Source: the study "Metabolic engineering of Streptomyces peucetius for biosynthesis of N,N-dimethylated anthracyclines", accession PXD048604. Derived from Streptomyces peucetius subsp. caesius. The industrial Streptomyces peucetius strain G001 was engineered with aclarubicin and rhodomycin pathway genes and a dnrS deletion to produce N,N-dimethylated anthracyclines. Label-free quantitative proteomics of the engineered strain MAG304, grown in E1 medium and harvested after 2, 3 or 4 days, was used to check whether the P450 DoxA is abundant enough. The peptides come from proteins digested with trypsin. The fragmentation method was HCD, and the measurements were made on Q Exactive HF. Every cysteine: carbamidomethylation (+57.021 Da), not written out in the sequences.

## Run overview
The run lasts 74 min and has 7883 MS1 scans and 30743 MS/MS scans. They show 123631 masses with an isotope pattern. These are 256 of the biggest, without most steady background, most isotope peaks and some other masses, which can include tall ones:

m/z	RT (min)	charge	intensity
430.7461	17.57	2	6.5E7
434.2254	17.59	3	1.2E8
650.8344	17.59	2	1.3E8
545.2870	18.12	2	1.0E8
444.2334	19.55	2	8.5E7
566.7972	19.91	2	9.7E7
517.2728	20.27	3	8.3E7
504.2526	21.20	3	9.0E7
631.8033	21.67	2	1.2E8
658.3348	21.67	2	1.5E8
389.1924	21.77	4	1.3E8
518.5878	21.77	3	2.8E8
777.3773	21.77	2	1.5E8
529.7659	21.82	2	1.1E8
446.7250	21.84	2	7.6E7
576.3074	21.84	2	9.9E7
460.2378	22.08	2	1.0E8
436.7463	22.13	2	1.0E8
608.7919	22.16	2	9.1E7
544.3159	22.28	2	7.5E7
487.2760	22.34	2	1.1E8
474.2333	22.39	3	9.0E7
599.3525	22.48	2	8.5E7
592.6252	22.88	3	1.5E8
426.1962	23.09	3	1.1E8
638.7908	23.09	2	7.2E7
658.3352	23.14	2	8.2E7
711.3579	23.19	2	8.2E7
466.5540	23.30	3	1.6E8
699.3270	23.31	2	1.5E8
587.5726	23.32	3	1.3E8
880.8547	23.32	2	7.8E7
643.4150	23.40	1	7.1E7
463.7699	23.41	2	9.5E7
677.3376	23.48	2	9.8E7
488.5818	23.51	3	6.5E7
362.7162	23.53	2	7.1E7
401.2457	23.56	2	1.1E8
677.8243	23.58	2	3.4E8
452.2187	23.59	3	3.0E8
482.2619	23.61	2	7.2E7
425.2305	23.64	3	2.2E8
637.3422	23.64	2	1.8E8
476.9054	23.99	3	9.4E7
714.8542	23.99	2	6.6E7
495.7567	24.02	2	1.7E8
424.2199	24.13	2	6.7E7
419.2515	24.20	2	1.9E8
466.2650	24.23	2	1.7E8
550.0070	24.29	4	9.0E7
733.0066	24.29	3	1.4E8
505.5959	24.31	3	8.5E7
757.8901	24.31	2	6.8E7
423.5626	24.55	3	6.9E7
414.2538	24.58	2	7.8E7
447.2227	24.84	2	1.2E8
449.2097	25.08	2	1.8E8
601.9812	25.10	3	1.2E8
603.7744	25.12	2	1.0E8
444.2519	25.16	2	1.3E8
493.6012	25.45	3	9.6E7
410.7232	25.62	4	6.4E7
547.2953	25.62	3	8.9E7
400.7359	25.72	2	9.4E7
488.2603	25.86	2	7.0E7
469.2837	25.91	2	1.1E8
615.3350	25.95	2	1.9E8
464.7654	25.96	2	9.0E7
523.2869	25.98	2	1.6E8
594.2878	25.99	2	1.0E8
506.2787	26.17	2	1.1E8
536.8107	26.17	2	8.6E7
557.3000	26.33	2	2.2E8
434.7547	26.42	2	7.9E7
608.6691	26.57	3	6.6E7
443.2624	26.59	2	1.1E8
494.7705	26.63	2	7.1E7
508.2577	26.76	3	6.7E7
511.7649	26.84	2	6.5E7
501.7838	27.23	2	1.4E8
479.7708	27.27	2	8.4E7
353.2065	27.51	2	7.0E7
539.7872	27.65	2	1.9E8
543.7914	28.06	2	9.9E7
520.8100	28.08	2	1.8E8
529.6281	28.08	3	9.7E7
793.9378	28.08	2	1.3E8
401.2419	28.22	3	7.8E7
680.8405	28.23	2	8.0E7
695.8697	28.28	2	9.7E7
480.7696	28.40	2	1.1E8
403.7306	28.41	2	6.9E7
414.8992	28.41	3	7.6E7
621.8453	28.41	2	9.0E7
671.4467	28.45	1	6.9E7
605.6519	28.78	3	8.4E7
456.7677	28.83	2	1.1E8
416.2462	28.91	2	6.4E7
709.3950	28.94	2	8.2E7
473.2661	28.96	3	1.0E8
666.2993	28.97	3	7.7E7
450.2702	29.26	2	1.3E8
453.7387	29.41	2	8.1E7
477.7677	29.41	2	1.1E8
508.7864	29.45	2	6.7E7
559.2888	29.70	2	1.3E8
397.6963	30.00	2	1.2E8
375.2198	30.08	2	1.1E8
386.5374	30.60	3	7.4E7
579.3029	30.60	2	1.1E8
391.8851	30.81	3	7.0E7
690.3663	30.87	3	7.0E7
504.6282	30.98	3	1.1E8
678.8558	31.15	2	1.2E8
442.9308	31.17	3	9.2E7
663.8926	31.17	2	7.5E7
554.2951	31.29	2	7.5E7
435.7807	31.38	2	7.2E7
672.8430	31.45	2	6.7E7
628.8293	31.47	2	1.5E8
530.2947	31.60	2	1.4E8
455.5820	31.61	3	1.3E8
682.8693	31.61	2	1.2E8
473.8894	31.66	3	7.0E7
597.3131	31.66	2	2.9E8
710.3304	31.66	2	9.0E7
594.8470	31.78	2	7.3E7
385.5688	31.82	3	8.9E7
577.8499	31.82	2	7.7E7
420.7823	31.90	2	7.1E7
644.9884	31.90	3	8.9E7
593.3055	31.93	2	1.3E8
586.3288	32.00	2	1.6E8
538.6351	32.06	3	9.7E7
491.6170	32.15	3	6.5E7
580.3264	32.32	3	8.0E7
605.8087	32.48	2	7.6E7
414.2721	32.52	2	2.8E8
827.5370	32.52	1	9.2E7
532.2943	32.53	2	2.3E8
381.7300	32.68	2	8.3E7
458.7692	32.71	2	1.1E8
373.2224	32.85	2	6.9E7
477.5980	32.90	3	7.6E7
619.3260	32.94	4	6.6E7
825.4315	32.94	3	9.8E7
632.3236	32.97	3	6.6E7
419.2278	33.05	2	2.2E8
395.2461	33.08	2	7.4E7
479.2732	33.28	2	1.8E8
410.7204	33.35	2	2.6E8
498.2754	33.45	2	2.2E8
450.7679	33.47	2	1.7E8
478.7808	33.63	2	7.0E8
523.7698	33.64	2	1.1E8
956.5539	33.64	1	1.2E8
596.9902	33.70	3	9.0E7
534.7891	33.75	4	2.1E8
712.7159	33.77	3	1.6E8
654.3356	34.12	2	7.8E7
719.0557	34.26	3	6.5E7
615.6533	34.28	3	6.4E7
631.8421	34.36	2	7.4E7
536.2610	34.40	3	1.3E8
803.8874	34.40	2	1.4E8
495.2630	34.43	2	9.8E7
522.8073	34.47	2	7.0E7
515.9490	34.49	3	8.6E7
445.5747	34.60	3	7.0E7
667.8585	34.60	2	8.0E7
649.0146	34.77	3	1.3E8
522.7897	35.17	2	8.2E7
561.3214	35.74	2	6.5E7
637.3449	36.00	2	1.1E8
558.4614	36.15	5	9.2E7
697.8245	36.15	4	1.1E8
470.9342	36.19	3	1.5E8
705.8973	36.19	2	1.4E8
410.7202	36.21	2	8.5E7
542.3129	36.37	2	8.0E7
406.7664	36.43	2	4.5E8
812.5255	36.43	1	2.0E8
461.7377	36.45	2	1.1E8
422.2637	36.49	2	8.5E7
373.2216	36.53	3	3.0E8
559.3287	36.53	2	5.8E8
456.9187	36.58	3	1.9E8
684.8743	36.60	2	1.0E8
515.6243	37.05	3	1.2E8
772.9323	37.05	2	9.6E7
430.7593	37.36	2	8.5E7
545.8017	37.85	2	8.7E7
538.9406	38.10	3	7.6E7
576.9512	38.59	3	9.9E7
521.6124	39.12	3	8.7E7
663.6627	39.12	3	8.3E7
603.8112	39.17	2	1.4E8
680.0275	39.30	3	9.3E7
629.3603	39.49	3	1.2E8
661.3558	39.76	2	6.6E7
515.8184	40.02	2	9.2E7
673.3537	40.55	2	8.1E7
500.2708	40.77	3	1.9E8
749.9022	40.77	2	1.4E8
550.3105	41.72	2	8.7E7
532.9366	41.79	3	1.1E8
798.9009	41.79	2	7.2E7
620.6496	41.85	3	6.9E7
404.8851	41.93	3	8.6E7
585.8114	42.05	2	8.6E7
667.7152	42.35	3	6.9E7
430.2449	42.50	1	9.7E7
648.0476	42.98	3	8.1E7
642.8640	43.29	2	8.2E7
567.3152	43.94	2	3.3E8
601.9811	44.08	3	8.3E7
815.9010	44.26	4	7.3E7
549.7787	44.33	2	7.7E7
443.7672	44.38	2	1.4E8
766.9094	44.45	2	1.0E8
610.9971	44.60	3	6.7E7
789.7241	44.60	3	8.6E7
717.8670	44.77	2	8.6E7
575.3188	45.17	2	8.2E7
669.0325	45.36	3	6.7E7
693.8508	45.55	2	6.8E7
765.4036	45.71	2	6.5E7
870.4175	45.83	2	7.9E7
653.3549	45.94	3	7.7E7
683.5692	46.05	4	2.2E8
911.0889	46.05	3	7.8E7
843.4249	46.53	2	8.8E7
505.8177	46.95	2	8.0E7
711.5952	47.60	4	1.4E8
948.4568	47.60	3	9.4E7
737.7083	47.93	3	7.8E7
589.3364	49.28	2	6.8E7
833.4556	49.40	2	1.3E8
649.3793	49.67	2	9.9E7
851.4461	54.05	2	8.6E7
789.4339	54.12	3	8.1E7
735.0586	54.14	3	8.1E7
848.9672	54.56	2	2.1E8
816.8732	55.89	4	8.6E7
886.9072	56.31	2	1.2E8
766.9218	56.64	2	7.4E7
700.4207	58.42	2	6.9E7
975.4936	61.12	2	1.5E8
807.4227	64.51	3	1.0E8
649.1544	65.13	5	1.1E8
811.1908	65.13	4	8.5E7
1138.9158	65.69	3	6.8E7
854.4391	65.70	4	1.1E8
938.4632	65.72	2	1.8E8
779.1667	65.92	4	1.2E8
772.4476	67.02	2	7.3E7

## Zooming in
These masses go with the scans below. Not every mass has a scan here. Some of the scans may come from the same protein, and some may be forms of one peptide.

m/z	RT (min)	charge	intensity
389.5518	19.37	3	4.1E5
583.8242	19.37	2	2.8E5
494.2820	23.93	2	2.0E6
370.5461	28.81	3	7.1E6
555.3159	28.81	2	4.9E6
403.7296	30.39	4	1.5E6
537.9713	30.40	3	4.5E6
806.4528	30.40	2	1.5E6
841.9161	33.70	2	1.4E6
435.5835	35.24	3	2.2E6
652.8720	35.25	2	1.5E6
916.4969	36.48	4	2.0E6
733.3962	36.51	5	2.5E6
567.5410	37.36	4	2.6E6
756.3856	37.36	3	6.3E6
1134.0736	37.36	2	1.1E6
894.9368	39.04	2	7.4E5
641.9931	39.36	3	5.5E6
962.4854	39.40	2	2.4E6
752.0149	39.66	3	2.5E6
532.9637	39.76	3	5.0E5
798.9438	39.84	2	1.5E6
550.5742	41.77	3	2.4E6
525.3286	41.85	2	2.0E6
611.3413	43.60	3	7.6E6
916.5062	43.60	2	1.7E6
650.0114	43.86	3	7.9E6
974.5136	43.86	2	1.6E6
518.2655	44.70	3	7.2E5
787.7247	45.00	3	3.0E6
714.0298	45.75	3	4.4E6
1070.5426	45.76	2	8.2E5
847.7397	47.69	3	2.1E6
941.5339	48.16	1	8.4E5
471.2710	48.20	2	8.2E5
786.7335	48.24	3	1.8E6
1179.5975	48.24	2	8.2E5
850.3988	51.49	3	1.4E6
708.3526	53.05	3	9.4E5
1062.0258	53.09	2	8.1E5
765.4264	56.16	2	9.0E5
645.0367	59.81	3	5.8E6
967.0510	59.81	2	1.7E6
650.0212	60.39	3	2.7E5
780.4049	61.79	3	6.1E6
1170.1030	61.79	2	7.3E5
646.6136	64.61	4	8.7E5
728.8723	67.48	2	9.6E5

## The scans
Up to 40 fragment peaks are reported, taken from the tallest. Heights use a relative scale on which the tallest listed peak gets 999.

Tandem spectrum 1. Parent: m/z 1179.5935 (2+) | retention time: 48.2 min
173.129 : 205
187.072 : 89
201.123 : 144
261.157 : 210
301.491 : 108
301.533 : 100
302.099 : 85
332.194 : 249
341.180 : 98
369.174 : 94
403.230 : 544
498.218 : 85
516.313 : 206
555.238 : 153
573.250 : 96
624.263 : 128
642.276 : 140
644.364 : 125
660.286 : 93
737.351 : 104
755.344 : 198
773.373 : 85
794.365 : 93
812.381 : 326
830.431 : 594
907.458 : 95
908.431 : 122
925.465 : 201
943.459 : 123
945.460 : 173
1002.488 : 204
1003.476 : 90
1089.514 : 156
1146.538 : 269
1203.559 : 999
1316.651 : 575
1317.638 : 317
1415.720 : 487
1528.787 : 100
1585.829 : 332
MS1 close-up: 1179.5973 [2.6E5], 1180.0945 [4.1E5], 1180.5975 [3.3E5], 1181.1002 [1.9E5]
Peak assignments:
- y2, 261.16
- y3, 332.19
- y4, 403.23
- y5, 516.31
- y6, 644.36
- y8, 830.43
- y9, 945.46
- y10, 1002.49
- y11, 1089.51
- y12, 1146.54
- y13, 1203.56
- y14, 1316.65
- y15, 1415.72
- y16, 1528.79
- y17, 1585.83
- b2, 201.12
- b6, 573.25
- b7, 660.29
- b8, 773.37
- b10, 943.46
- b4-H2O, 369.17
- b5-H2O, 498.22
- b6-H2O, 555.24
- b7-H2O, 642.28
- b8-H2O, 755.34
- b9-H2O, 812.38
- b10-H2O, 925.47
- a2, 173.13
- int(AD), 187.07
- int(DEG), 302.10
Proposed peptide: TVADEGSLGIVIGGSGN(deam)GEQIAANK
Chance of being right: 99%

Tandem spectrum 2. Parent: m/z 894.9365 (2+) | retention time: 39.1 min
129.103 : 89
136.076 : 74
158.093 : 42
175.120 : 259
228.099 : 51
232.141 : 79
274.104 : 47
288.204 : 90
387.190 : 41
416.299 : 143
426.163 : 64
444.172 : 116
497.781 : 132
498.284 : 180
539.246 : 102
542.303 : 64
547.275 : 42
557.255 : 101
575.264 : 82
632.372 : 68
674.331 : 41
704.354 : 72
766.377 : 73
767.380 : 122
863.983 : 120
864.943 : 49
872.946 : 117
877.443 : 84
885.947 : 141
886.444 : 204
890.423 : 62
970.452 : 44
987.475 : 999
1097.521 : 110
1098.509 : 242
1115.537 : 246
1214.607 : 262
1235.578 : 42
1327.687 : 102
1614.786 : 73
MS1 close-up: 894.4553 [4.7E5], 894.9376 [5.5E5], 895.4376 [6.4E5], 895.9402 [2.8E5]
Peak assignments:
- y1, 175.12
- y2, 232.14
- y6, 704.35
- y8, 890.42
- y9, 987.48
- y10, 1115.54
- y11, 1214.61
- y12, 1327.69
- b6, 575.26
- b7, 674.33
- y1-NH3, 158.09
- y9-NH3, 970.45
- y10-H2O, 1097.52
- y10-NH3, 1098.51
- b3-H2O, 228.10
- b5-H2O, 444.17
- b6-H2O, 557.26
- a6, 547.28
- int(GSE), 274.10
- int(GSEL), 387.19
Proposed peptide: STGSELVQPGEELTEGR
Chance of being right: 99%

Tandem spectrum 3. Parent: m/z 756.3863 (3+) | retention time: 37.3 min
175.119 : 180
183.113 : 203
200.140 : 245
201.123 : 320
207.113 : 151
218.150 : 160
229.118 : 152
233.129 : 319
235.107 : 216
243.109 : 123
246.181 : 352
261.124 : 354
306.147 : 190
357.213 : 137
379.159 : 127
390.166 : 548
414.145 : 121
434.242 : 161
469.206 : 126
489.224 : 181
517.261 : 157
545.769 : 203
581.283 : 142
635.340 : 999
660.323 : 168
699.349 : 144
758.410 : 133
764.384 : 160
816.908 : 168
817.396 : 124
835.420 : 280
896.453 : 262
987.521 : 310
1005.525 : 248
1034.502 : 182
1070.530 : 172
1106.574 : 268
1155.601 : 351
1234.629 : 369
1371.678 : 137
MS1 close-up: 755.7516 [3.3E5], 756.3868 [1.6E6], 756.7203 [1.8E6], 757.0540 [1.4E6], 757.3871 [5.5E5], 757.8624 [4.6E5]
Peak assignments:
- y2, 246.18
- y5, 635.34
- y6, 764.38
- y7, 835.42
- y9, 1005.53
- y10, 1106.57
- y12, 1234.63
- y13, 1371.68
- y19++, 1034.50
- b2, 200.14
- b4, 434.24
- b8, 896.45
- b9++, 517.26
- b10++, 545.77
- b11++, 581.28
- b13++, 660.32
- b16++, 816.91
- y3-H2O, 357.21
- y9-H2O, 987.52
- b2-NH3, 183.11
- int(VE-CO), 201.12
- int(AY-CO), 207.11
- int(VE), 229.12
- int(PY-CO), 233.13
- int(AY), 235.11
- int(PY), 261.12
- int(AYA), 306.15
- int(EPY), 390.17
- int(AYAY), 469.21
Proposed peptide: KAYAYAVEHGATGIAEPYEVK
Chance of being right: 99%

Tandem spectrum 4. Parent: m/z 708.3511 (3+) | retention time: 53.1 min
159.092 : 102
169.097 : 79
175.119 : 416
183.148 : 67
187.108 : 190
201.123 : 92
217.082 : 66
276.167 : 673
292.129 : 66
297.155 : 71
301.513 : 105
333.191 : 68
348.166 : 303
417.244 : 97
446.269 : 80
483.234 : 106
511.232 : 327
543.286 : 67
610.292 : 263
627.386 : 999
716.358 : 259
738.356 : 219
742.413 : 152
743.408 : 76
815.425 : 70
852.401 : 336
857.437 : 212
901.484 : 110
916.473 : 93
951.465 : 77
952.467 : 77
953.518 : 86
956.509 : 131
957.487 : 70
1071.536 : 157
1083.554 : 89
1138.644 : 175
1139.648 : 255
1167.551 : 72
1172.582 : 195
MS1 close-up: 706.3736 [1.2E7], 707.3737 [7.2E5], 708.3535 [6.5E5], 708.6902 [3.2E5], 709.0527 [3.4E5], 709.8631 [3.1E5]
Peak assignments:
- y1, 175.12
- y3, 417.24
- y5, 627.39
- y6, 742.41
- y7, 857.44
- y8, 956.51
- y9, 1071.54
- y10, 1172.58
- b3, 348.17
- b4, 511.23
- b5, 610.29
- b6, 738.36
- b7, 852.40
- b8, 951.47
- b10, 1167.55
- a4, 483.23
- int(VT), 201.12
- int(TD), 217.08
- b8 iso1, 952.47
Proposed peptide: (pyro)-QVHYVQNVTDVDDPLLER
Chance of being right: 99%

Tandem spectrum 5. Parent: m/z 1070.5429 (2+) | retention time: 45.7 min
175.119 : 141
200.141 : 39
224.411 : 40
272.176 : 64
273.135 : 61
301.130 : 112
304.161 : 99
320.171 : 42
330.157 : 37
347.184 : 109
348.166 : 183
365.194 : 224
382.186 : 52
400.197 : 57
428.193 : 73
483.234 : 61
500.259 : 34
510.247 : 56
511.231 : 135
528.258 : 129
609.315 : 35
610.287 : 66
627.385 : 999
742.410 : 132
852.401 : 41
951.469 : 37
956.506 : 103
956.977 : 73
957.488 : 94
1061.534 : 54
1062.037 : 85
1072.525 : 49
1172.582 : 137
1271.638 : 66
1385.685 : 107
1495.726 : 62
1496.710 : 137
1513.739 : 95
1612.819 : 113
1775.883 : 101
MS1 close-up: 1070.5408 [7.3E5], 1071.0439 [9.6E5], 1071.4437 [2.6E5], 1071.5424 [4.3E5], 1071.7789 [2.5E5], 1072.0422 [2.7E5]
Relative to scan 4, this peptide measures about 17.04 Da heavier. Shared peaks include scan 4's y1, y5, y6, y8 and y10.
Peak assignments:
- y1, 175.12
- y2, 304.16
- y5, 627.39
- y6, 742.41
- y8, 956.51
- y10, 1172.58
- y11, 1271.64
- y12, 1385.69
- y13, 1513.74
- y14, 1612.82
- y15, 1775.88
- y16++, 956.98
- b3, 365.19
- b4, 528.26
- y13-H2O, 1495.73
- y13-NH3, 1496.71
- b3-H2O, 347.18
- b3-NH3, 348.17
- b4-H2O, 510.25
- b4-NH3, 511.23
- b5-H2O, 609.32
- b7-NH3, 852.40
- b8-NH3, 951.47
- a2, 200.14
- a4, 500.26
- parent-H2O++, 1061.53
- parent-NH3++, 1062.04
- int(HY-CO), 273.14
- int(HY), 301.13
- int(VHY), 400.20
Proposed peptide: QVHYVQNVTDVDDPLLER
Chance of being right: 99%

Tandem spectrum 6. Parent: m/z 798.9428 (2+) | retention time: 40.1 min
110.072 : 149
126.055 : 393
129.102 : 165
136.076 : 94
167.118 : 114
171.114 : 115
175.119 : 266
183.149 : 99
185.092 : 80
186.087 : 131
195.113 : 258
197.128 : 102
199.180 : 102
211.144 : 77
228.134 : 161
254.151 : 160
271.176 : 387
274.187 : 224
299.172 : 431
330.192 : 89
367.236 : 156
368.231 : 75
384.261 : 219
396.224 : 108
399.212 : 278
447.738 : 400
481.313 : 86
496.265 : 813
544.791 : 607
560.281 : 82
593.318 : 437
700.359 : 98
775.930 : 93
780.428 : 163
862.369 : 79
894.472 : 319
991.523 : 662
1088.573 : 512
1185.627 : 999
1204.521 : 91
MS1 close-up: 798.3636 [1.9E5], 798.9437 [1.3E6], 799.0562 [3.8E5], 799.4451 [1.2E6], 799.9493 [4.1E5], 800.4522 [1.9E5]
Peak assignments:
- y1, 175.12
- y2, 274.19
- y6, 700.36
- y8, 894.47
- y8++, 447.74
- y9, 991.52
- y9++, 496.27
- y10, 1088.57
- y10++, 544.79
- y11, 1185.63
- y11++, 593.32
- b2, 171.11
- b3, 228.13
- b4, 299.17
- a4, 271.18
- int(PP-CO), 167.12
- int(LP-CO), 183.15
- int(GGA), 186.09
- int(PP), 195.11
- int(LP), 211.14
Proposed peptide: LGGALPPPPPPAEEVR
Chance of being right: 99%

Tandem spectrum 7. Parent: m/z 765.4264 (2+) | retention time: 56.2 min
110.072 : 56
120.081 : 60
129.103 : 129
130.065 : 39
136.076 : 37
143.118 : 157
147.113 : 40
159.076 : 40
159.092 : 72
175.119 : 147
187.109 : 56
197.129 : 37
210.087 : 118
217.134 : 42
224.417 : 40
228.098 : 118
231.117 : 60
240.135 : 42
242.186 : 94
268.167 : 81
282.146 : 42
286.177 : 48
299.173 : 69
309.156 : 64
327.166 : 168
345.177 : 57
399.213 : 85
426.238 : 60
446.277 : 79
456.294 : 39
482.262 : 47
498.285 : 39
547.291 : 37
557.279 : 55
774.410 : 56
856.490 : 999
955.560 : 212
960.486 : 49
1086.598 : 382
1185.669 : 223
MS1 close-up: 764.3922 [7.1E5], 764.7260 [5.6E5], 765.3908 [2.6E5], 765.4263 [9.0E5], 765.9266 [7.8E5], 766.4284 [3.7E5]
Peak assignments:
- y1, 175.12
- y4, 446.28
- y8, 856.49
- y9, 955.56
- y10, 1086.60
- y11, 1185.67
- b2, 159.08
- b4, 345.18
- b3-H2O, 228.10
- b4-H2O, 327.17
- b5-H2O, 426.24
- b6-H2O, 557.28
- int(SV), 187.11
- int(VP), 197.13
- int(VM), 231.12
- int(SVV-H2O), 268.17
- int(SVV), 286.18
- int(PLAEA), 482.26
Proposed peptide: GTSVVMVPLAEAVTR
Chance of being right: 99%

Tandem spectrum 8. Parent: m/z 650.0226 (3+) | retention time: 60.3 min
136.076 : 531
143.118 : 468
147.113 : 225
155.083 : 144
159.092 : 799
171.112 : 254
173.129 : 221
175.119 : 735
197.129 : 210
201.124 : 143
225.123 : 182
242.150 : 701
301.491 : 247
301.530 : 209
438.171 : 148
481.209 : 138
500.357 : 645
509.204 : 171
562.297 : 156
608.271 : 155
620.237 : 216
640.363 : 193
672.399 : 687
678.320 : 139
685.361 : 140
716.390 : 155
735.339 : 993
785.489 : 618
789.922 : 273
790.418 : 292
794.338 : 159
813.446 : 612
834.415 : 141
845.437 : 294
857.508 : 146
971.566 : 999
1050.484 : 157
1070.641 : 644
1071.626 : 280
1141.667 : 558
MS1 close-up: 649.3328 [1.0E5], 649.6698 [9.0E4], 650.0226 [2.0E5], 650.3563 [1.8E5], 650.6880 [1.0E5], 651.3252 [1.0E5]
Peak assignments:
- y1, 175.12
- y4, 500.36
- y6, 672.40
- y7, 785.49
- y8, 971.57
- y9, 1070.64
- y10, 1141.67
- y15++, 789.92
- b3, 242.15
- y16-NH3++, 845.44
- immonium W, 159.09
- y15++ iso1, 790.42
Proposed peptide: GALQGDGAHAVWIGDVLIR
Chance of being right: 99%
Probably co-isolated: AVAEVDVVLDTVGGEYGPR, charge 3, m/z 649.34; its peaks: b2 171.11, y6 678.32, y7 735.34, y8 834.42, y10 1050.48

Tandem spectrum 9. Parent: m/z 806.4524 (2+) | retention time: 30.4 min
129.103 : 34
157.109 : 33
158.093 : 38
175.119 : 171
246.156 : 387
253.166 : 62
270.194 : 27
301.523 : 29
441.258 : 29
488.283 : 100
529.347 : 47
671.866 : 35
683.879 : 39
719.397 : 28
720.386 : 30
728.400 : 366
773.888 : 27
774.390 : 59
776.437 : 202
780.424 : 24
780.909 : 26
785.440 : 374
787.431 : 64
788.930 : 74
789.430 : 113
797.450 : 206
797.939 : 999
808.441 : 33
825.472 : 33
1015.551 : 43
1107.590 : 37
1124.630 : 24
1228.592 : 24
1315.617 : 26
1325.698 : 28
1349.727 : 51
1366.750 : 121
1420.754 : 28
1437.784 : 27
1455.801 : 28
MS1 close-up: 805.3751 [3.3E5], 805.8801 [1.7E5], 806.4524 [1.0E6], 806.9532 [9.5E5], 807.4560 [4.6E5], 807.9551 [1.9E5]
Peak assignments:
- y1, 175.12
- y2, 246.16
- y4, 488.28
- y7, 787.43
- y9, 1015.55
- y12++, 671.87
- b2, 270.19
- b4, 441.26
- b7, 825.47
- b10, 1124.63
- b12, 1366.75
- b12++, 683.88
- b13, 1437.78
- b13++, 719.40
- y1-H2O, 157.11
- y1-NH3, 158.09
- y12-NH3, 1325.70
- b2-NH3, 253.17
- b7-NH3, 808.44
- b10-NH3, 1107.59
- b12-NH3, 1349.73
- b13-NH3, 1420.75
- parent-H2O++, 797.45
- parent-NH3++, 797.94
Proposed peptide: IRGNRVELGEIEAR
Chance of being right: 99%

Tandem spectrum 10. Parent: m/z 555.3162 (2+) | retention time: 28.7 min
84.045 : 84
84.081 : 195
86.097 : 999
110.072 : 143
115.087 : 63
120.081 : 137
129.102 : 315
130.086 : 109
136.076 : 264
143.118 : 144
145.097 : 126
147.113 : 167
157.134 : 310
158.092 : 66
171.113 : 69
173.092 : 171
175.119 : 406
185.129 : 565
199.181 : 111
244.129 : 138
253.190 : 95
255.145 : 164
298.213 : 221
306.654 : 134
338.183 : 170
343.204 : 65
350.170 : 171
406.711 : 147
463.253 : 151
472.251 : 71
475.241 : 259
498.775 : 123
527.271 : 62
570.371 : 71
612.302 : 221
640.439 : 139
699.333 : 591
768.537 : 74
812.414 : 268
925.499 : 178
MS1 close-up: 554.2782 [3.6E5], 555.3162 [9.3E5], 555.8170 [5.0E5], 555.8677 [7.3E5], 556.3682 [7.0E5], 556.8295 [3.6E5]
Peak assignments:
- y1, 175.12
- y2, 338.18
- y3, 475.24
- y4, 612.30
- y4++, 306.65
- y5, 699.33
- y5++, 350.17
- y6, 812.41
- y6++, 406.71
- y7, 925.50
- y7++, 463.25
- y8++, 498.78
- b2, 185.13
- b3, 298.21
- y1-NH3, 158.09
- a2, 157.13
- immonium L/I, 86.10
- immonium H, 110.07
- immonium Y, 136.08
Proposed peptide: LALLSHHYR
Chance of being right: 99%

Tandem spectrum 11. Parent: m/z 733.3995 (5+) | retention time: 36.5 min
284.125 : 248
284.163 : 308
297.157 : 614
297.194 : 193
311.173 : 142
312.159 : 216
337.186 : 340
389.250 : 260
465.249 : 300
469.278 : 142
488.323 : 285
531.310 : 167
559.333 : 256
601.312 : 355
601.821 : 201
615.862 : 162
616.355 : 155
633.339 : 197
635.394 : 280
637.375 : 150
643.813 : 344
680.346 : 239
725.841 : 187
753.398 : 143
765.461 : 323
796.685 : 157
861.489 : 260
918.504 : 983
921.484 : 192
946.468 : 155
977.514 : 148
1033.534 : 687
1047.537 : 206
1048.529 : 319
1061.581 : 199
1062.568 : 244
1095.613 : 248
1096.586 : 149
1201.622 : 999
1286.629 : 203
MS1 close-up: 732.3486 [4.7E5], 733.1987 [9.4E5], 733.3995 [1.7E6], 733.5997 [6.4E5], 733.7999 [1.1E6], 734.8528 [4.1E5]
Peak assignments:
- y3, 389.25
- y4, 488.32
- y5, 635.39
- y7, 861.49
- y8, 918.50
- y9, 1033.53
- y11, 1201.62
- y11++, 601.31
- y19++, 977.51
- y32+++, 1061.58
- b4, 311.17
- int(PAD), 284.13
- int(PAQ), 297.16
- int(PAK), 297.19
- int(APAP), 337.19
- int(PAPAQ), 465.25
- int(PAATK), 469.28
Proposed peptide: AAPAPAPAQPAKPAATKPAPAAKADAQPADGPEFVTLR via the M+2 peak
Chance of being right: 90%

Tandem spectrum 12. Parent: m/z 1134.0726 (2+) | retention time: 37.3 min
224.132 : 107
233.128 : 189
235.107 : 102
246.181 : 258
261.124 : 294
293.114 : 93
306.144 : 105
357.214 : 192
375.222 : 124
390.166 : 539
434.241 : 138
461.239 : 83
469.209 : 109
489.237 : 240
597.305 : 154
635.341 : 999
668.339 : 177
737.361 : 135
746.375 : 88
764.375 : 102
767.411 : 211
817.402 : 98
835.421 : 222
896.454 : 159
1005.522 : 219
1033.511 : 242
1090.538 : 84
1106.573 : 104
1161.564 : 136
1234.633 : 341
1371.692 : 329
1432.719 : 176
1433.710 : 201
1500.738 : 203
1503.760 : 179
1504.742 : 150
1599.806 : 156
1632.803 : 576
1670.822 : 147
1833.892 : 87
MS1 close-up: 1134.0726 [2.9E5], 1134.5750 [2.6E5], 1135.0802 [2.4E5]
Same neutral mass as scan 3, in a different charge state and at about the same time. Recurring here: that scan's y2, y5, y6, y7, y9, y10, y12 and y13.
Peak assignments:
- y2, 246.18
- y3, 375.22
- y5, 635.34
- y6, 764.38
- y7, 835.42
- y9, 1005.52
- y10, 1106.57
- y12, 1234.63
- y13, 1371.69
- y14, 1500.74
- y15, 1599.81
- y16, 1670.82
- y17, 1833.89
- b4, 434.24
- b5, 597.31
- b6, 668.34
- b7, 767.41
- b8, 896.45
- b9, 1033.51
- b10, 1090.54
- b11, 1161.56
- b14, 1432.72
- b15, 1503.76
- b16, 1632.80
- y3-H2O, 357.21
- y6-H2O, 746.38
- y7-H2O, 817.40
- int(PY-CO), 233.13
- int(AY), 235.11
- int(PY), 261.12
- int(YE), 293.11
- int(AYA), 306.14
- int(EPY), 390.17
- int(AYAY), 469.21
- int(PYEV), 489.24
Proposed peptide: KAYAYAVEHGATGIAEPYEVK
Chance of being right: 99%

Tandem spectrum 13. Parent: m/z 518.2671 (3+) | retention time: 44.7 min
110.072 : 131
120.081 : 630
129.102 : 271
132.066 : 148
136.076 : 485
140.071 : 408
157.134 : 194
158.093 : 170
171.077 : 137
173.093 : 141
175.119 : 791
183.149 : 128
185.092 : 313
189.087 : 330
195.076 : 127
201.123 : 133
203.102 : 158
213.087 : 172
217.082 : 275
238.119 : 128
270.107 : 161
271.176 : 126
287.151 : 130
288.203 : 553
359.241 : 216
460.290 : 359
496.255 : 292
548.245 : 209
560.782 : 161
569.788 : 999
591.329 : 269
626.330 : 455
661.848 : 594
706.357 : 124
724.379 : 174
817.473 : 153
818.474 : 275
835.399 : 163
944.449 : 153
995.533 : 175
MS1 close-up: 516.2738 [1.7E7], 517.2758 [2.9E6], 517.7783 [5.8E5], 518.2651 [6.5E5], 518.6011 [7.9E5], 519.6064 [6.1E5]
Peak assignments:
- y1, 175.12
- y2, 288.20
- y3, 359.24
- y4, 460.29
- y5, 591.33
- y6, 706.36
- y7, 835.40
- y8++, 496.26
- y9++, 569.79
- y10++, 626.33
- y11++, 661.85
- y1-NH3, 158.09
- y2-NH3, 271.18
- y9-H2O++, 560.78
- b2-H2O, 213.09
- b8-H2O, 944.45
- a2, 203.10
- int(TA), 173.09
- int(FRED), 548.25
- immonium F, 120.08
Proposed peptide: ETALFREDMTALR
Chance of being right: 99%

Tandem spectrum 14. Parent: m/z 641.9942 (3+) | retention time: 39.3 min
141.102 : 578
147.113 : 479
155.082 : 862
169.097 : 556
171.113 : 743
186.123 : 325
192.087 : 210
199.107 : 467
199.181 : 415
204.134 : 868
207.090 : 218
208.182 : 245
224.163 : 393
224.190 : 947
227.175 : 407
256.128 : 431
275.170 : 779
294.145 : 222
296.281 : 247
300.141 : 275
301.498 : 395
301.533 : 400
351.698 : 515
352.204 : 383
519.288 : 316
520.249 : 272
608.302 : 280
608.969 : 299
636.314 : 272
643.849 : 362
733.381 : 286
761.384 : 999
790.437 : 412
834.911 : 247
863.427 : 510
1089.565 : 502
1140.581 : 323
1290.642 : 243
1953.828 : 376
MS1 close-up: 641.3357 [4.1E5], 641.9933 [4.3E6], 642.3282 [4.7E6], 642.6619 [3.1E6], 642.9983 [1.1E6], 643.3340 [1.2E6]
Peak assignments:
- y1, 147.11
- y2, 204.13
- y3, 275.17
- y16++, 834.91
- y17++, 863.43
- y18+++, 608.30
- b2, 199.11
- b3, 256.13
- y2-H2O, 186.12
- a2, 171.11
- parent-NH3+++, 636.31
Proposed peptide: TPGFGTGLYDREGGLQAGK
Chance of being right: 90%

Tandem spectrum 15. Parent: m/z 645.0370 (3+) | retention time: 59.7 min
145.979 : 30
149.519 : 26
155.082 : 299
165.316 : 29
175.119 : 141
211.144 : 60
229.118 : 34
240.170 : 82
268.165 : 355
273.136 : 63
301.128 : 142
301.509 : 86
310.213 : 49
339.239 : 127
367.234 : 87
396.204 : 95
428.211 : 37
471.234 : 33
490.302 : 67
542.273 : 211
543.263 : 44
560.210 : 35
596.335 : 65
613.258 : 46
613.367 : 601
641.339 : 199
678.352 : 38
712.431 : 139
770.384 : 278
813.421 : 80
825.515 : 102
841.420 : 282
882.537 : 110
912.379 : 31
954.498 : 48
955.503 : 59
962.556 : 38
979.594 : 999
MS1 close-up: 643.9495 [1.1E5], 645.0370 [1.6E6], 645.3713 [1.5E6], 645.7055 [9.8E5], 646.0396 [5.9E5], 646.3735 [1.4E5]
Peak assignments:
- y1, 175.12
- y5, 613.37
- y6, 712.43
- y7, 825.52
- y8, 882.54
- y9, 979.59
- y9++, 490.30
- b2, 301.13
- b4, 471.23
- b5, 542.27
- b6, 641.34
- b7, 770.38
- b8, 841.42
- b9, 954.50
- y5-NH3, 596.34
- y9-NH3, 962.56
- b3-H2O, 396.20
- a2, 273.14
- a8, 813.42
- int(PG), 155.08
- int(IP), 211.14
- int(VE), 229.12
- int(IPG), 268.17
- int(IVP), 310.21
- int(PGIV), 367.23
Proposed peptide: HYIGAVEAIPGIVPLVER
Chance of being right: 99%

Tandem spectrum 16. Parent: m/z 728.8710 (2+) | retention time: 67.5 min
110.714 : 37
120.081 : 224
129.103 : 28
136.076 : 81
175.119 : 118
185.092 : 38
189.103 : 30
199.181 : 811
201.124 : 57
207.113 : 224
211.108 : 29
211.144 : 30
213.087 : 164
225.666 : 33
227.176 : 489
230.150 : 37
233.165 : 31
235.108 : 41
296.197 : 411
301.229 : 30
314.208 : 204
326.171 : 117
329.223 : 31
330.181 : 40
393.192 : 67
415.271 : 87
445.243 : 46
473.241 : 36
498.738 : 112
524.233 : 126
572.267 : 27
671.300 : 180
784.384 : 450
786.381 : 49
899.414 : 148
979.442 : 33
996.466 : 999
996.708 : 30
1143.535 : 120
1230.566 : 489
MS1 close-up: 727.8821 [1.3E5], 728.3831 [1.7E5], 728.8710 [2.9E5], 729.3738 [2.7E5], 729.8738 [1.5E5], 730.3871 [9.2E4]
Peak assignments: none made
Proposed peptide: no confident match

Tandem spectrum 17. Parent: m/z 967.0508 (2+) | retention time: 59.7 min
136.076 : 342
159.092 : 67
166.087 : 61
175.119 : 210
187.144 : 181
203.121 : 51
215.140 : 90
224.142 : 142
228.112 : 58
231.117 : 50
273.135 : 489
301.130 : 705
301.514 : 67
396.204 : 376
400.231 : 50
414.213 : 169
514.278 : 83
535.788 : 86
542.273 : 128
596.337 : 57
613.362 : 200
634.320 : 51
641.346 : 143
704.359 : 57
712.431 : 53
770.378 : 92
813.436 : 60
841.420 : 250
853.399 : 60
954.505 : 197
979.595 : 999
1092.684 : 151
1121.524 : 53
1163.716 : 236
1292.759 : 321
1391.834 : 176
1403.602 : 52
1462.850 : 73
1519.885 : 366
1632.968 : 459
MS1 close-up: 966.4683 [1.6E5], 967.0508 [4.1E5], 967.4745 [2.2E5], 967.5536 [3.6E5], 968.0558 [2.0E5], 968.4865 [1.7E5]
Same neutral mass as scan 15, in a different charge state and at about the same time. Recurring here: scan 15's b6, b7, b8, b9, y1, y5, y6 and y9.
Peak assignments:
- y1, 175.12
- y5, 613.36
- y6, 712.43
- y9, 979.60
- y10, 1092.68
- y11, 1163.72
- y12, 1292.76
- y13, 1391.83
- y15, 1519.89
- y16, 1632.97
- b2, 301.13
- b3, 414.21
- b5, 542.27
- b6, 641.35
- b7, 770.38
- b8, 841.42
- b9, 954.51
- y5-NH3, 596.34
- b3-H2O, 396.20
- a2, 273.14
- a5, 514.28
- immonium Y, 136.08
Proposed peptide: HYIGAVEAIPGIVPLVER
Chance of being right: 99%

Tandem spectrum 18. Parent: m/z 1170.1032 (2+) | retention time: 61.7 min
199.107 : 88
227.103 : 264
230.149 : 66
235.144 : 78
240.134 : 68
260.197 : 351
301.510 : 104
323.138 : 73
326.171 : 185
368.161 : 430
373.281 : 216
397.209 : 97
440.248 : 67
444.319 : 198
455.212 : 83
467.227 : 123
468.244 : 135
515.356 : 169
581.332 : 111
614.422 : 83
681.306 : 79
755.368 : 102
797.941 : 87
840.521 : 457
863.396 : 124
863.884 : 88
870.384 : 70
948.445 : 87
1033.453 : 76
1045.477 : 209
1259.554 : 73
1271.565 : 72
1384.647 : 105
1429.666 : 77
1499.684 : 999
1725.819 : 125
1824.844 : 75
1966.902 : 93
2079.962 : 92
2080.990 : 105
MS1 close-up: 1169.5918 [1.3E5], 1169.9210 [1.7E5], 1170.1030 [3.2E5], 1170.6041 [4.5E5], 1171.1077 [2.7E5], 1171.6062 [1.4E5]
Peak assignments:
- y2, 260.20
- y3, 373.28
- y4, 444.32
- y5, 515.36
- y6, 614.42
- y8, 840.52
- y15++, 797.94
- b3, 368.16
- b4, 467.23
- b9, 1045.48
- b11, 1271.57
- b12, 1384.65
- b13, 1499.68
- b15++, 863.40
- b16, 1824.84
- b17++, 948.45
- b18, 1966.90
- int(PE-CO), 199.11
- int(PE), 227.10
- int(LDP), 326.17
- int(PEVA), 397.21
- int(PELD), 455.21
- int(PEVAA), 468.24
- int(PEVAAL), 581.33
- int(PELDPE), 681.31
Proposed peptide: GFYVYDSGRPELDPEVAALLK
Chance of being right: 99%

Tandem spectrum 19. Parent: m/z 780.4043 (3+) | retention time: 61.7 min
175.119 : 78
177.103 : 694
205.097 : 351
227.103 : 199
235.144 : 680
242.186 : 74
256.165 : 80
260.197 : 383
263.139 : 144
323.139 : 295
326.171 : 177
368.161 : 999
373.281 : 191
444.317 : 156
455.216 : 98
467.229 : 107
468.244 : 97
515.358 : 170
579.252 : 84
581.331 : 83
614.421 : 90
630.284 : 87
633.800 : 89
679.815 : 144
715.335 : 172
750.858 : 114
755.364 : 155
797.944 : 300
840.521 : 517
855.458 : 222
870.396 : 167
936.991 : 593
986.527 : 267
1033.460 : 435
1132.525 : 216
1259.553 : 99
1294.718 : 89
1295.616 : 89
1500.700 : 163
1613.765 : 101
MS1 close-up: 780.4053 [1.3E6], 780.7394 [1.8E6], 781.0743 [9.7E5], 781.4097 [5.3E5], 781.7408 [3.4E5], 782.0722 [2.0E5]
The same neutral mass as scan 18, in a different charge state and at about the same time. Recurring here: scan 18's b4, y2, y3, y4, y5, y6, y8 and y15++.
Peak assignments:
- y2, 260.20
- y3, 373.28
- y4, 444.32
- y5, 515.36
- y6, 614.42
- y8, 840.52
- y12, 1294.72
- y15++, 797.94
- y16++, 855.46
- y17++, 936.99
- y18++, 986.53
- b2, 205.10
- b3, 368.16
- b4, 467.23
- y2-H2O, 242.19
- a2, 177.10
- int(PE), 227.10
- int(YV-CO), 235.14
- int(AAL), 256.17
- int(YV), 263.14
- int(LDP), 326.17
- int(PELD), 455.22
- int(PEVAA), 468.24
- int(PEVAAL), 581.33
Proposed peptide: GFYVYDSGRPELDPEVAALLK
Chance of being right: 99%

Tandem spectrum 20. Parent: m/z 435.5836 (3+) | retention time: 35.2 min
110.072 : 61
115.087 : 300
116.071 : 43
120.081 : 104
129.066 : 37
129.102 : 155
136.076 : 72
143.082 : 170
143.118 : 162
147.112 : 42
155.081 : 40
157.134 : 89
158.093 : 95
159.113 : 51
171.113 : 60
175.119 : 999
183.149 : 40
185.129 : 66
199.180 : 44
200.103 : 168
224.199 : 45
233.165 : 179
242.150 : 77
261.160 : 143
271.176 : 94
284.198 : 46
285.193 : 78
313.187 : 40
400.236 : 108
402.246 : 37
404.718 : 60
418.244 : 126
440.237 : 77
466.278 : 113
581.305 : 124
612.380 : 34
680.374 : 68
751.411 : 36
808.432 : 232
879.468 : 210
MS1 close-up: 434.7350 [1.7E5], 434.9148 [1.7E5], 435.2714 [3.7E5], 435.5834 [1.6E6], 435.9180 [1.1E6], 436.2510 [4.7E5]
Peak assignments:
- y1, 175.12
- y3, 466.28
- y4, 581.31
- y5, 680.37
- y6, 751.41
- y7, 808.43
- y7++, 404.72
- y8, 879.47
- y8++, 440.24
- b2, 143.08
- b3, 200.10
- b4, 313.19
- y1-NH3, 158.09
- a2, 115.09
- a4, 285.19
- int(AG), 129.07
- int(GL-CO), 143.12
- int(IA-CO), 157.13
- int(GL), 171.11
- int(IA), 185.13
- int(AGL), 242.15
- int(GLI), 284.20
- immonium Y, 136.08
Proposed peptide: AAGLIAGAVDYKR
Chance of being right: 99%

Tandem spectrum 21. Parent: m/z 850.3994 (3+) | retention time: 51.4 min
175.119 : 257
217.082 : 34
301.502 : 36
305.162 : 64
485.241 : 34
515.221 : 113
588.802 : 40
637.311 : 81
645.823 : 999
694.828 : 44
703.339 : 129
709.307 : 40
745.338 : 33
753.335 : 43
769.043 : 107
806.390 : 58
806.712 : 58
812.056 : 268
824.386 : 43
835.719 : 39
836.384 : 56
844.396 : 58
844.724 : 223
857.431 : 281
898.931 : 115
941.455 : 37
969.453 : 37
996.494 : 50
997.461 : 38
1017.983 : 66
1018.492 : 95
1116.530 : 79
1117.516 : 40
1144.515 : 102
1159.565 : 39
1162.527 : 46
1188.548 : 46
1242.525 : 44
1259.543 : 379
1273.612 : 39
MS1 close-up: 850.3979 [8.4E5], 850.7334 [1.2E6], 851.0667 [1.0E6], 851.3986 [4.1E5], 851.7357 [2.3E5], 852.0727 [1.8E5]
Peak assignments: none made
Proposed peptide: unknown

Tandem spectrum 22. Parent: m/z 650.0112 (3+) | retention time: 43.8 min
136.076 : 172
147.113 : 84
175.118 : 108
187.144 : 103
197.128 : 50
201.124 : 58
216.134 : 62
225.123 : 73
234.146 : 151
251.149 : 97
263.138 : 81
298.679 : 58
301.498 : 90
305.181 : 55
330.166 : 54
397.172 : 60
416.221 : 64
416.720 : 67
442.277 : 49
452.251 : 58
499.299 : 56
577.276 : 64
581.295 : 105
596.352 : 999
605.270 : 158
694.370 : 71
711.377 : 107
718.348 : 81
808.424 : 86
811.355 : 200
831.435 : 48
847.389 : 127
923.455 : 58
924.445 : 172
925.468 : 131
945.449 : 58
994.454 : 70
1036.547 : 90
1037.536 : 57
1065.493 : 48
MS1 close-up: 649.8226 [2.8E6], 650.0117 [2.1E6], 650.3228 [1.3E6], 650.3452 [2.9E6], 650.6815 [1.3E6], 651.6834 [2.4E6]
Peak assignments:
- y1, 175.12
- y4, 442.28
- y5, 499.30
- y6, 596.35
- y6++, 298.68
- y7, 711.38
- b2, 251.15
- b8, 811.36
- b9, 924.45
- b8-H2O++, 397.17
- int(PV), 197.13
- int(VT), 201.12
- int(TLD), 330.17
Proposed peptide: IHDTATDGLVTLDPGPVAR
Chance of being right: 90%

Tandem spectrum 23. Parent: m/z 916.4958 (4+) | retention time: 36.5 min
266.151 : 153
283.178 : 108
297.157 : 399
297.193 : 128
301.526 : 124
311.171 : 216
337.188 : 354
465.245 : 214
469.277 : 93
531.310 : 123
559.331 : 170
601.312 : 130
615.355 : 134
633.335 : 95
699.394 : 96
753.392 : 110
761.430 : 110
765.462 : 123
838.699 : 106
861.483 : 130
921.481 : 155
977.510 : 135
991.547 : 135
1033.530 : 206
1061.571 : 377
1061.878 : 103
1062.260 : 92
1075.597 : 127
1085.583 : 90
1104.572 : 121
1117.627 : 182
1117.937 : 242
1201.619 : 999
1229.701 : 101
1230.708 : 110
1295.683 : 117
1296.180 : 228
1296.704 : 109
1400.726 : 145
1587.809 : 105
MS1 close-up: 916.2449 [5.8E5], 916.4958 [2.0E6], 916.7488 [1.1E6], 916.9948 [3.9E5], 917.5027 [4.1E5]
Peak assignments:
- y7, 861.48
- y9, 1033.53
- y10, 1104.57
- y11, 1201.62
- y11++, 601.31
- y13, 1400.73
- y19++, 977.51
- y26++, 1295.68
- b4, 311.17
- b17-H2O++, 761.43
- a4, 283.18
- int(PAP), 266.15
- int(PAQ), 297.16
- int(PAK), 297.19
- int(APAP), 337.19
- int(PAPAQ), 465.25
- int(PAATK), 469.28
- y26++ iso1, 1296.18
Proposed peptide: AAPAPAPAQPAKPAATKPAPAAKADAQPADGPEFVTLR via the M+2 peak
Chance of being right: 55%

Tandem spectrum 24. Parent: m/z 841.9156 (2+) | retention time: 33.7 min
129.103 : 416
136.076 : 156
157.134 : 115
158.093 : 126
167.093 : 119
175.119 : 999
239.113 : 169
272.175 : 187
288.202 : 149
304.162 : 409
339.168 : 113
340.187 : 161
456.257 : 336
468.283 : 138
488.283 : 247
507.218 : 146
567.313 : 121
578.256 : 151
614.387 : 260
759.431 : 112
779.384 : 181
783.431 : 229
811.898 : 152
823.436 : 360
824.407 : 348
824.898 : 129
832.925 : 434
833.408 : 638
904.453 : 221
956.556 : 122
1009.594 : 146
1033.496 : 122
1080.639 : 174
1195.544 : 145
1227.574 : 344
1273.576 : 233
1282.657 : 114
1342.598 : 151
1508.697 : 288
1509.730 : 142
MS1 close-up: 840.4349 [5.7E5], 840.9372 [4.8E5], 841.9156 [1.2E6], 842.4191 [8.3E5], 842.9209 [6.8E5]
Peak assignments: none made
Proposed peptide: no peptide assigned

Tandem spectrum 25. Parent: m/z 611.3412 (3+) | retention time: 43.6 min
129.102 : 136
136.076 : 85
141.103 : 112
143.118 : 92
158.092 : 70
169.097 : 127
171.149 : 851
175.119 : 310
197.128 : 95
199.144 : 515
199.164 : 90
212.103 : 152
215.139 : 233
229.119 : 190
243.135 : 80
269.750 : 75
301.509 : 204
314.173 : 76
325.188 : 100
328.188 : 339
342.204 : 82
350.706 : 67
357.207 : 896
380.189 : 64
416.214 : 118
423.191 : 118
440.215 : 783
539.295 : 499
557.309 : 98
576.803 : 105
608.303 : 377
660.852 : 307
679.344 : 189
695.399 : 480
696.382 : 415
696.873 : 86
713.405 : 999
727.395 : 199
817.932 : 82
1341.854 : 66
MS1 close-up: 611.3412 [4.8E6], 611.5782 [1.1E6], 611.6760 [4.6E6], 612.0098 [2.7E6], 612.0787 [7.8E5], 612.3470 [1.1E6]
Peak assignments:
- y1, 175.12
- y6, 713.41
- y6++, 357.21
- y10++, 576.80
- y12++, 660.85
- y13++, 696.38
- b2, 199.14
- b3, 328.19
- y1-NH3, 158.09
- y6-H2O, 695.40
- a2, 171.15
- int(AP-CO), 141.10
- int(AP), 169.10
- int(PN), 212.10
- int(EI-CO), 215.14
- int(VE), 229.12
- int(EI), 243.14
- int(EIA), 314.17
- int(PNL), 325.19
- int(VEI), 342.20
- int(PNLD), 440.22
- int(PGLRD), 539.30
- int(PAPNLD), 608.30
Proposed peptide: VVEIAPAPNLDPGLRDR
Chance of being right: 90%

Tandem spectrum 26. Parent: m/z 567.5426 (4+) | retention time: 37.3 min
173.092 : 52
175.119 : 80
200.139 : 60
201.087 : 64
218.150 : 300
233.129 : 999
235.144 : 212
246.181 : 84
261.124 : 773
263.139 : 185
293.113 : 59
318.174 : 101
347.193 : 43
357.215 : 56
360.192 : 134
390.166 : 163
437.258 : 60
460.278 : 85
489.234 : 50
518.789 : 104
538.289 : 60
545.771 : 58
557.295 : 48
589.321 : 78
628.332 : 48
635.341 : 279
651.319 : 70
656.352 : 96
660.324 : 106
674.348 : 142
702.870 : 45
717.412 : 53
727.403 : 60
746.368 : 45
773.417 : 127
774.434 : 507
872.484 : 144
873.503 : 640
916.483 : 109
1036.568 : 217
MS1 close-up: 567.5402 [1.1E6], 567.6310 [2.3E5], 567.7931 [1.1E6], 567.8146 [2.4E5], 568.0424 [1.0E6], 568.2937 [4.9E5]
Same neutral mass as scan 3, in a different charge state and at about the same time. The peaks in common include scan 3's b2, b10++, b13++, y2 and y5.
Peak assignments:
- y2, 246.18
- y4, 538.29
- y5, 635.34
- y5++, 318.17
- b2, 200.14
- b10++, 545.77
- b13++, 660.32
- y3-H2O, 357.22
- y6-H2O, 746.37
- b6-NH3, 651.32
Proposed peptide: KAYAYAVEHGATGIAEPYEVK
Chance of being right: 90%

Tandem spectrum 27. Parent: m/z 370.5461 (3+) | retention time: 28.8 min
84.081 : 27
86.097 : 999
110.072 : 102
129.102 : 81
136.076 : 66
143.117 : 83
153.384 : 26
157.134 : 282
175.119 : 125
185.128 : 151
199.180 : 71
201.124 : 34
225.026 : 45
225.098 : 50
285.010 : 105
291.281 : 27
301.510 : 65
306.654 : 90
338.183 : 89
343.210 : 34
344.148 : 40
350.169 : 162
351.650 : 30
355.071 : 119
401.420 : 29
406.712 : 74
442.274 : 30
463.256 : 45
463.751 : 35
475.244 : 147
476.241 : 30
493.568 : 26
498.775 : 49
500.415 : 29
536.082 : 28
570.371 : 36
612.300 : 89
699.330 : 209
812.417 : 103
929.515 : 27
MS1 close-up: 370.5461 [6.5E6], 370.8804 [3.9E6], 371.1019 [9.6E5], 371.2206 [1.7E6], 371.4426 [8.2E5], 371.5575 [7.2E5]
The same neutral mass as scan 10, at another charge and at about the same time. The peaks in common include scan 10's y4, y4++, y5, y5++, y6, y6++, y7++ and y8++.
Peak assignments:
- y1, 175.12
- y2, 338.18
- y3, 475.24
- y4, 612.30
- y4++, 306.65
- y5, 699.33
- y5++, 350.17
- y6, 812.42
- y6++, 406.71
- y7++, 463.26
- y8++, 498.78
- b2, 185.13
- a2, 157.13
- int(LS), 201.12
- int(SH), 225.10
- immonium L/I, 86.10
- immonium H, 110.07
- immonium Y, 136.08
Proposed peptide: LALLSHHYR
Chance of being right: 99%

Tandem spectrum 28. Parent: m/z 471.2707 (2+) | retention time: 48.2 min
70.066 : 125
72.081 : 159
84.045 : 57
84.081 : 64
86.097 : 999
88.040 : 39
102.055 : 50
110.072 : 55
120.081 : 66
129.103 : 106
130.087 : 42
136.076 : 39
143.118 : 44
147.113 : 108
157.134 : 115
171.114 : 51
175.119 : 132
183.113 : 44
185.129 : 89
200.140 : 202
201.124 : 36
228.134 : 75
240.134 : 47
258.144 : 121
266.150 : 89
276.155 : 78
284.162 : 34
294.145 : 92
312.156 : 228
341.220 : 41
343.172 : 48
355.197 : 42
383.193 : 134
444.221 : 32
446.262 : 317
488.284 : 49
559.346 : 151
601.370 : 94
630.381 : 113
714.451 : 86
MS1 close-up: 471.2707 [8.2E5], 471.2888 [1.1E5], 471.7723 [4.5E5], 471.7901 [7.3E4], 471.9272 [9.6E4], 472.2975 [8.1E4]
Peak assignments:
- y1, 147.11
- y2, 276.16
- y4, 446.26
- y5, 559.35
- y6, 630.38
- b3, 312.16
- b4, 383.19
- y1-H2O, 129.10
- y1-NH3, 130.09
- y2-H2O, 258.14
- b3-H2O, 294.15
- a1, 84.05
- a3, 284.16
- a4, 355.20
- int(LG-CO), 143.12
- int(LA-CO), 157.13
- int(LG), 171.11
- int(SL-H2O), 183.11
- int(LA), 185.13
- int(SL), 201.12
- immonium K-NH3, 84.08
- immonium L/I, 86.10
- immonium E, 102.06
Proposed peptide: (pyro)-QSLALGLEK
Chance of being right: 99%
Probably co-isolated: NLLLVVDR, charge 2, m/z 471.29; its peaks: y1 175.12, b2 228.13, b3 341.22, y4 488.28, y5 601.37, y6 714.45

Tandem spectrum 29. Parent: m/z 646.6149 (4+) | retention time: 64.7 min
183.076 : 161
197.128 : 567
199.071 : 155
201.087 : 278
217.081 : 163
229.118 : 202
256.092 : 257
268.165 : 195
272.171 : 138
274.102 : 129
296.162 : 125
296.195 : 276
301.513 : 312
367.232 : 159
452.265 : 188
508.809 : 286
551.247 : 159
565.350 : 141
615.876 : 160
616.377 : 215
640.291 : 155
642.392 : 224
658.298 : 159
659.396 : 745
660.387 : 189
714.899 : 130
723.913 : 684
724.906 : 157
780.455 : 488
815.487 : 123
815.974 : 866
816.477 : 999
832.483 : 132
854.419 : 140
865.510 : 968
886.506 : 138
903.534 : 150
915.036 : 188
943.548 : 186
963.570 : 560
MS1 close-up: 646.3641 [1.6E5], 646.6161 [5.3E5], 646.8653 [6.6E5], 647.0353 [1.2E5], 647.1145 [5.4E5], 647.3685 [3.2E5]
Peak assignments:
- y2, 272.17
- y7, 832.48
- y8, 903.53
- y8++, 452.27
- y9++, 508.81
- y10++, 565.35
- y11++, 615.88
- y12++, 659.40
- y13++, 723.91
- y14++, 780.46
- y15++, 815.97
- y16++, 865.51
- y17++, 915.04
- y18++, 963.57
- b2, 201.09
- b7, 658.30
- b9, 854.42
- y8-NH3, 886.51
- y13-H2O++, 714.90
- b2-H2O, 183.08
- b3-H2O, 296.16
- b7-H2O, 640.29
- int(PV), 197.13
- int(DT-H2O), 199.07
- int(DT), 217.08
- int(LD), 229.12
- int(DTG-H2O), 256.09
- int(APV), 268.17
- int(DTG), 274.10
- int(PVV), 296.20
- int(APVV), 367.23
- y11++ iso1, 616.38
- y15++ iso1, 816.48
Proposed peptide: EALDTGAPVVALESTIIAHGLPRPR
Chance of being right: 99%

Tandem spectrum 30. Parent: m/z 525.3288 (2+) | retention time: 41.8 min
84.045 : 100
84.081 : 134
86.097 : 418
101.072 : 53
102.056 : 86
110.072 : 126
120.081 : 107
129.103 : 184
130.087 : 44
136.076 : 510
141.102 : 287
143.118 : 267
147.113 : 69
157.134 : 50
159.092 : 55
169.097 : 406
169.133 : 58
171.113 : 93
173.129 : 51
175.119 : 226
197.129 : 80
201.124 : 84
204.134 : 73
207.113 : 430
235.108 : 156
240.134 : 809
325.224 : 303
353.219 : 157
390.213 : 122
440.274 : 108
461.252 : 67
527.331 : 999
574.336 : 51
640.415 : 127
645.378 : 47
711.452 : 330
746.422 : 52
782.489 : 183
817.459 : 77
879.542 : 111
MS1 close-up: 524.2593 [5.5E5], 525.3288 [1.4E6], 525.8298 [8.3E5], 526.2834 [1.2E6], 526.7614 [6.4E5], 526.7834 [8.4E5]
Peak assignments:
- y1, 175.12
- y5, 527.33
- y6, 640.42
- y7, 711.45
- y8, 782.49
- y9, 879.54
- y9++, 440.27
- b2, 171.11
- a2, 143.12
- int(PAA), 240.13
- int(PAAI), 353.22
- immonium L/I, 86.10
Proposed peptide: AVPAAIPAIAR
Chance of being right: 99%
Probably co-isolated: AYATALAWGK, charge 2, m/z 526.28; its peaks: y1 147.11, y2 204.13, b2 235.11, y3 390.21, y4 461.25, y5 574.34, y7 746.42, y8 817.46

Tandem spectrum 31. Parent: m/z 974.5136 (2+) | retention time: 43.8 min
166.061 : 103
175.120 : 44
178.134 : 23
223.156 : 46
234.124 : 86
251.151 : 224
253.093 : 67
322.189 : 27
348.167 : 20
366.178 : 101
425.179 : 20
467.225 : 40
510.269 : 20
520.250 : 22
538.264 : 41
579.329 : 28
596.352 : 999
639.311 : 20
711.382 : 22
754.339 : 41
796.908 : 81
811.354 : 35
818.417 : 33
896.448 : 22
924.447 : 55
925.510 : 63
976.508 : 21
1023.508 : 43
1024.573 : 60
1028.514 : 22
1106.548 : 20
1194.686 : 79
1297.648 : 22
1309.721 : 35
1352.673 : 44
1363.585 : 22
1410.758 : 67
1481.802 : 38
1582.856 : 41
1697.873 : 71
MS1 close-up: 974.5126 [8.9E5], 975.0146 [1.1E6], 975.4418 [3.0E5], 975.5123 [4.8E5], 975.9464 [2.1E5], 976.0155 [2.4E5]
Same neutral mass as scan 22, in a different charge state and at about the same time. Recurring here: that scan's b2, b8, b9, y1, y6 and y7.
Peak assignments:
- y1, 175.12
- y6, 596.35
- y7, 711.38
- y9, 925.51
- y10, 1024.57
- y12, 1194.69
- y13, 1309.72
- y14, 1410.76
- y15, 1481.80
- y16, 1582.86
- y17, 1697.87
- b2, 251.15
- b3, 366.18
- b4, 467.23
- b5, 538.26
- b6, 639.31
- b7, 754.34
- b8, 811.35
- b9, 924.45
- b10, 1023.51
- b13, 1352.67
- y6-NH3, 579.33
- b3-H2O, 348.17
- b5-H2O, 520.25
- b11-H2O, 1106.55
- a2, 223.16
- a5, 510.27
- a9, 896.45
- int(HD), 253.09
- int(HDTA), 425.18
Proposed peptide: IHDTATDGLVTLDPGPVAR
Chance of being right: 99%

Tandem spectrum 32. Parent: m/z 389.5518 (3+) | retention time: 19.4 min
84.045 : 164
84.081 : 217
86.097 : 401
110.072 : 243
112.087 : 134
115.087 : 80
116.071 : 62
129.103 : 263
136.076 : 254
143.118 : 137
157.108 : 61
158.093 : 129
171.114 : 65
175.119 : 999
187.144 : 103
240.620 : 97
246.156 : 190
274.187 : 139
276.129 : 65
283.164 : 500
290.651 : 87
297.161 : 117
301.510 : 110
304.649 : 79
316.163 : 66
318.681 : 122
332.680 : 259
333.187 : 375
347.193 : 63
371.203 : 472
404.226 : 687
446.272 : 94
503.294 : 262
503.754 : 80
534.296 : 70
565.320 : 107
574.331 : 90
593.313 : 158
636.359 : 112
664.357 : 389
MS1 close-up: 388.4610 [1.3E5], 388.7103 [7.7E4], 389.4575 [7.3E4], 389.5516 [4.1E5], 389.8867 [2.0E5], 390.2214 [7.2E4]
Peak assignments:
- y1, 175.12
- y3, 333.19
- y4, 404.23
- y5, 503.29
- y6, 574.33
- b4++, 240.62
- b5, 593.31
- b5++, 297.16
- b6, 664.36
- b6++, 332.68
- y1-H2O, 157.11
- y1-NH3, 158.09
- y3-NH3, 316.16
- a5, 565.32
- a6, 636.36
- int(GL-CO), 143.12
- int(GL), 171.11
- immonium E-H2O, 84.05
- immonium L/I, 86.10
- immonium H, 110.07
- immonium R-NH3, 112.09
Proposed peptide: HREGLAVAGTR
Chance of being right: 99%

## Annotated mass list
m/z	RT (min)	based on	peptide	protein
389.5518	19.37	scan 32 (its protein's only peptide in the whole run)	HREGLAVAGTR	D-2-hydroxyacid dehydrogenase (A0ABY6I5K0) (rests on one peptide)
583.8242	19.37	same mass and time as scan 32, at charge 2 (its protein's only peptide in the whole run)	HREGLAVAGTR	D-2-hydroxyacid dehydrogenase (A0ABY6I5K0) (rests on one peptide)
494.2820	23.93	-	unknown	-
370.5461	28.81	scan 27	LALLSHHYR	mshC
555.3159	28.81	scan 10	LALLSHHYR	mshC
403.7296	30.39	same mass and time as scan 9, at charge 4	IRGNRVELGEIEAR	-
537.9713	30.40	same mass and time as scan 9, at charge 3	IRGNRVELGEIEAR	-
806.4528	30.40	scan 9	IRGNRVELGEIEAR	-
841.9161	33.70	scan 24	unknown	-
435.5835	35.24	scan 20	AAGLIAGAVDYKR	-
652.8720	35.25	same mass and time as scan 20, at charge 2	AAGLIAGAVDYKR	-
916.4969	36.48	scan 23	AAPAPAPAQPAKPAATKPAPAAKADAQPADGPEFVTLR via the M+2 peak (uncertain)	-
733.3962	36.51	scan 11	AAPAPAPAQPAKPAATKPAPAAKADAQPADGPEFVTLR via the M+2 peak	-
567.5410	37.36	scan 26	KAYAYAVEHGATGIAEPYEVK	-
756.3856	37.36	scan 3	KAYAYAVEHGATGIAEPYEVK	-
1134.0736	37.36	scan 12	KAYAYAVEHGATGIAEPYEVK	-
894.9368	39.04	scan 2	STGSELVQPGEELTEGR	-
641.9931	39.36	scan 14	TPGFGTGLYDREGGLQAGK	-
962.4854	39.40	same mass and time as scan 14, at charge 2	TPGFGTGLYDREGGLQAGK	-
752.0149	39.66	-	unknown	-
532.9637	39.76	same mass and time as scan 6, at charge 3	LGGALPPPPPPAEEVR	-
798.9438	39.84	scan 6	LGGALPPPPPPAEEVR	-
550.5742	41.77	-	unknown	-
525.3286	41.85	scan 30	AVPAAIPAIAR	-
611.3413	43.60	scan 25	VVEIAPAPNLDPGLRDR	-
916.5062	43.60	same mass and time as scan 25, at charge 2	VVEIAPAPNLDPGLRDR	-
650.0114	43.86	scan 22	IHDTATDGLVTLDPGPVAR	mshC
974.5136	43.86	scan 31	IHDTATDGLVTLDPGPVAR	mshC
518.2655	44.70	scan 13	ETALFREDMTALR	mshC
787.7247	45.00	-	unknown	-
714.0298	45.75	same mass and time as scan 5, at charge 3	QVHYVQNVTDVDDPLLER	mshC
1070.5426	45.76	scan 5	QVHYVQNVTDVDDPLLER	mshC
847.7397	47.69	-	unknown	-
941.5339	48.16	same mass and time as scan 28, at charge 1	(pyro)-QSLALGLEK	-
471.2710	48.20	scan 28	(pyro)-QSLALGLEK	-
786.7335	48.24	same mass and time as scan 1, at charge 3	TVADEGSLGIVIGGSGN(deam)GEQIAANK	-
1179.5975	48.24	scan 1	TVADEGSLGIVIGGSGN(deam)GEQIAANK	-
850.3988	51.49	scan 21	unknown	-
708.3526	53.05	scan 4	(pyro)-QVHYVQNVTDVDDPLLER	mshC
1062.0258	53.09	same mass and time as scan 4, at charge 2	(pyro)-QVHYVQNVTDVDDPLLER	mshC
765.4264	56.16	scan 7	GTSVVMVPLAEAVTR	-
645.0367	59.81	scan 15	HYIGAVEAIPGIVPLVER	mshC
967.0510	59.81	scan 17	HYIGAVEAIPGIVPLVER	mshC
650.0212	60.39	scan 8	GALQGDGAHAVWIGDVLIR	-
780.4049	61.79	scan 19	GFYVYDSGRPELDPEVAALLK	-
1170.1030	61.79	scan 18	GFYVYDSGRPELDPEVAALLK	-
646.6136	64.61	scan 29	EALDTGAPVVALESTIIAHGLPRPR	-
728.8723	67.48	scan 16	unknown	-

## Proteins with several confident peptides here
- Scans 4, 5, 10, 13, 15, 17, 22, 27 and 31: 5 peptides of L-cysteine:1D-myo-inositol 2-amino-2-deoxy-alpha-D-glucopyranoside ligase (mshC, A0ABY6I669). These scans cover residues 21-39, 75-92, 107-119, 125-142 and 312-320 of its 409 residues.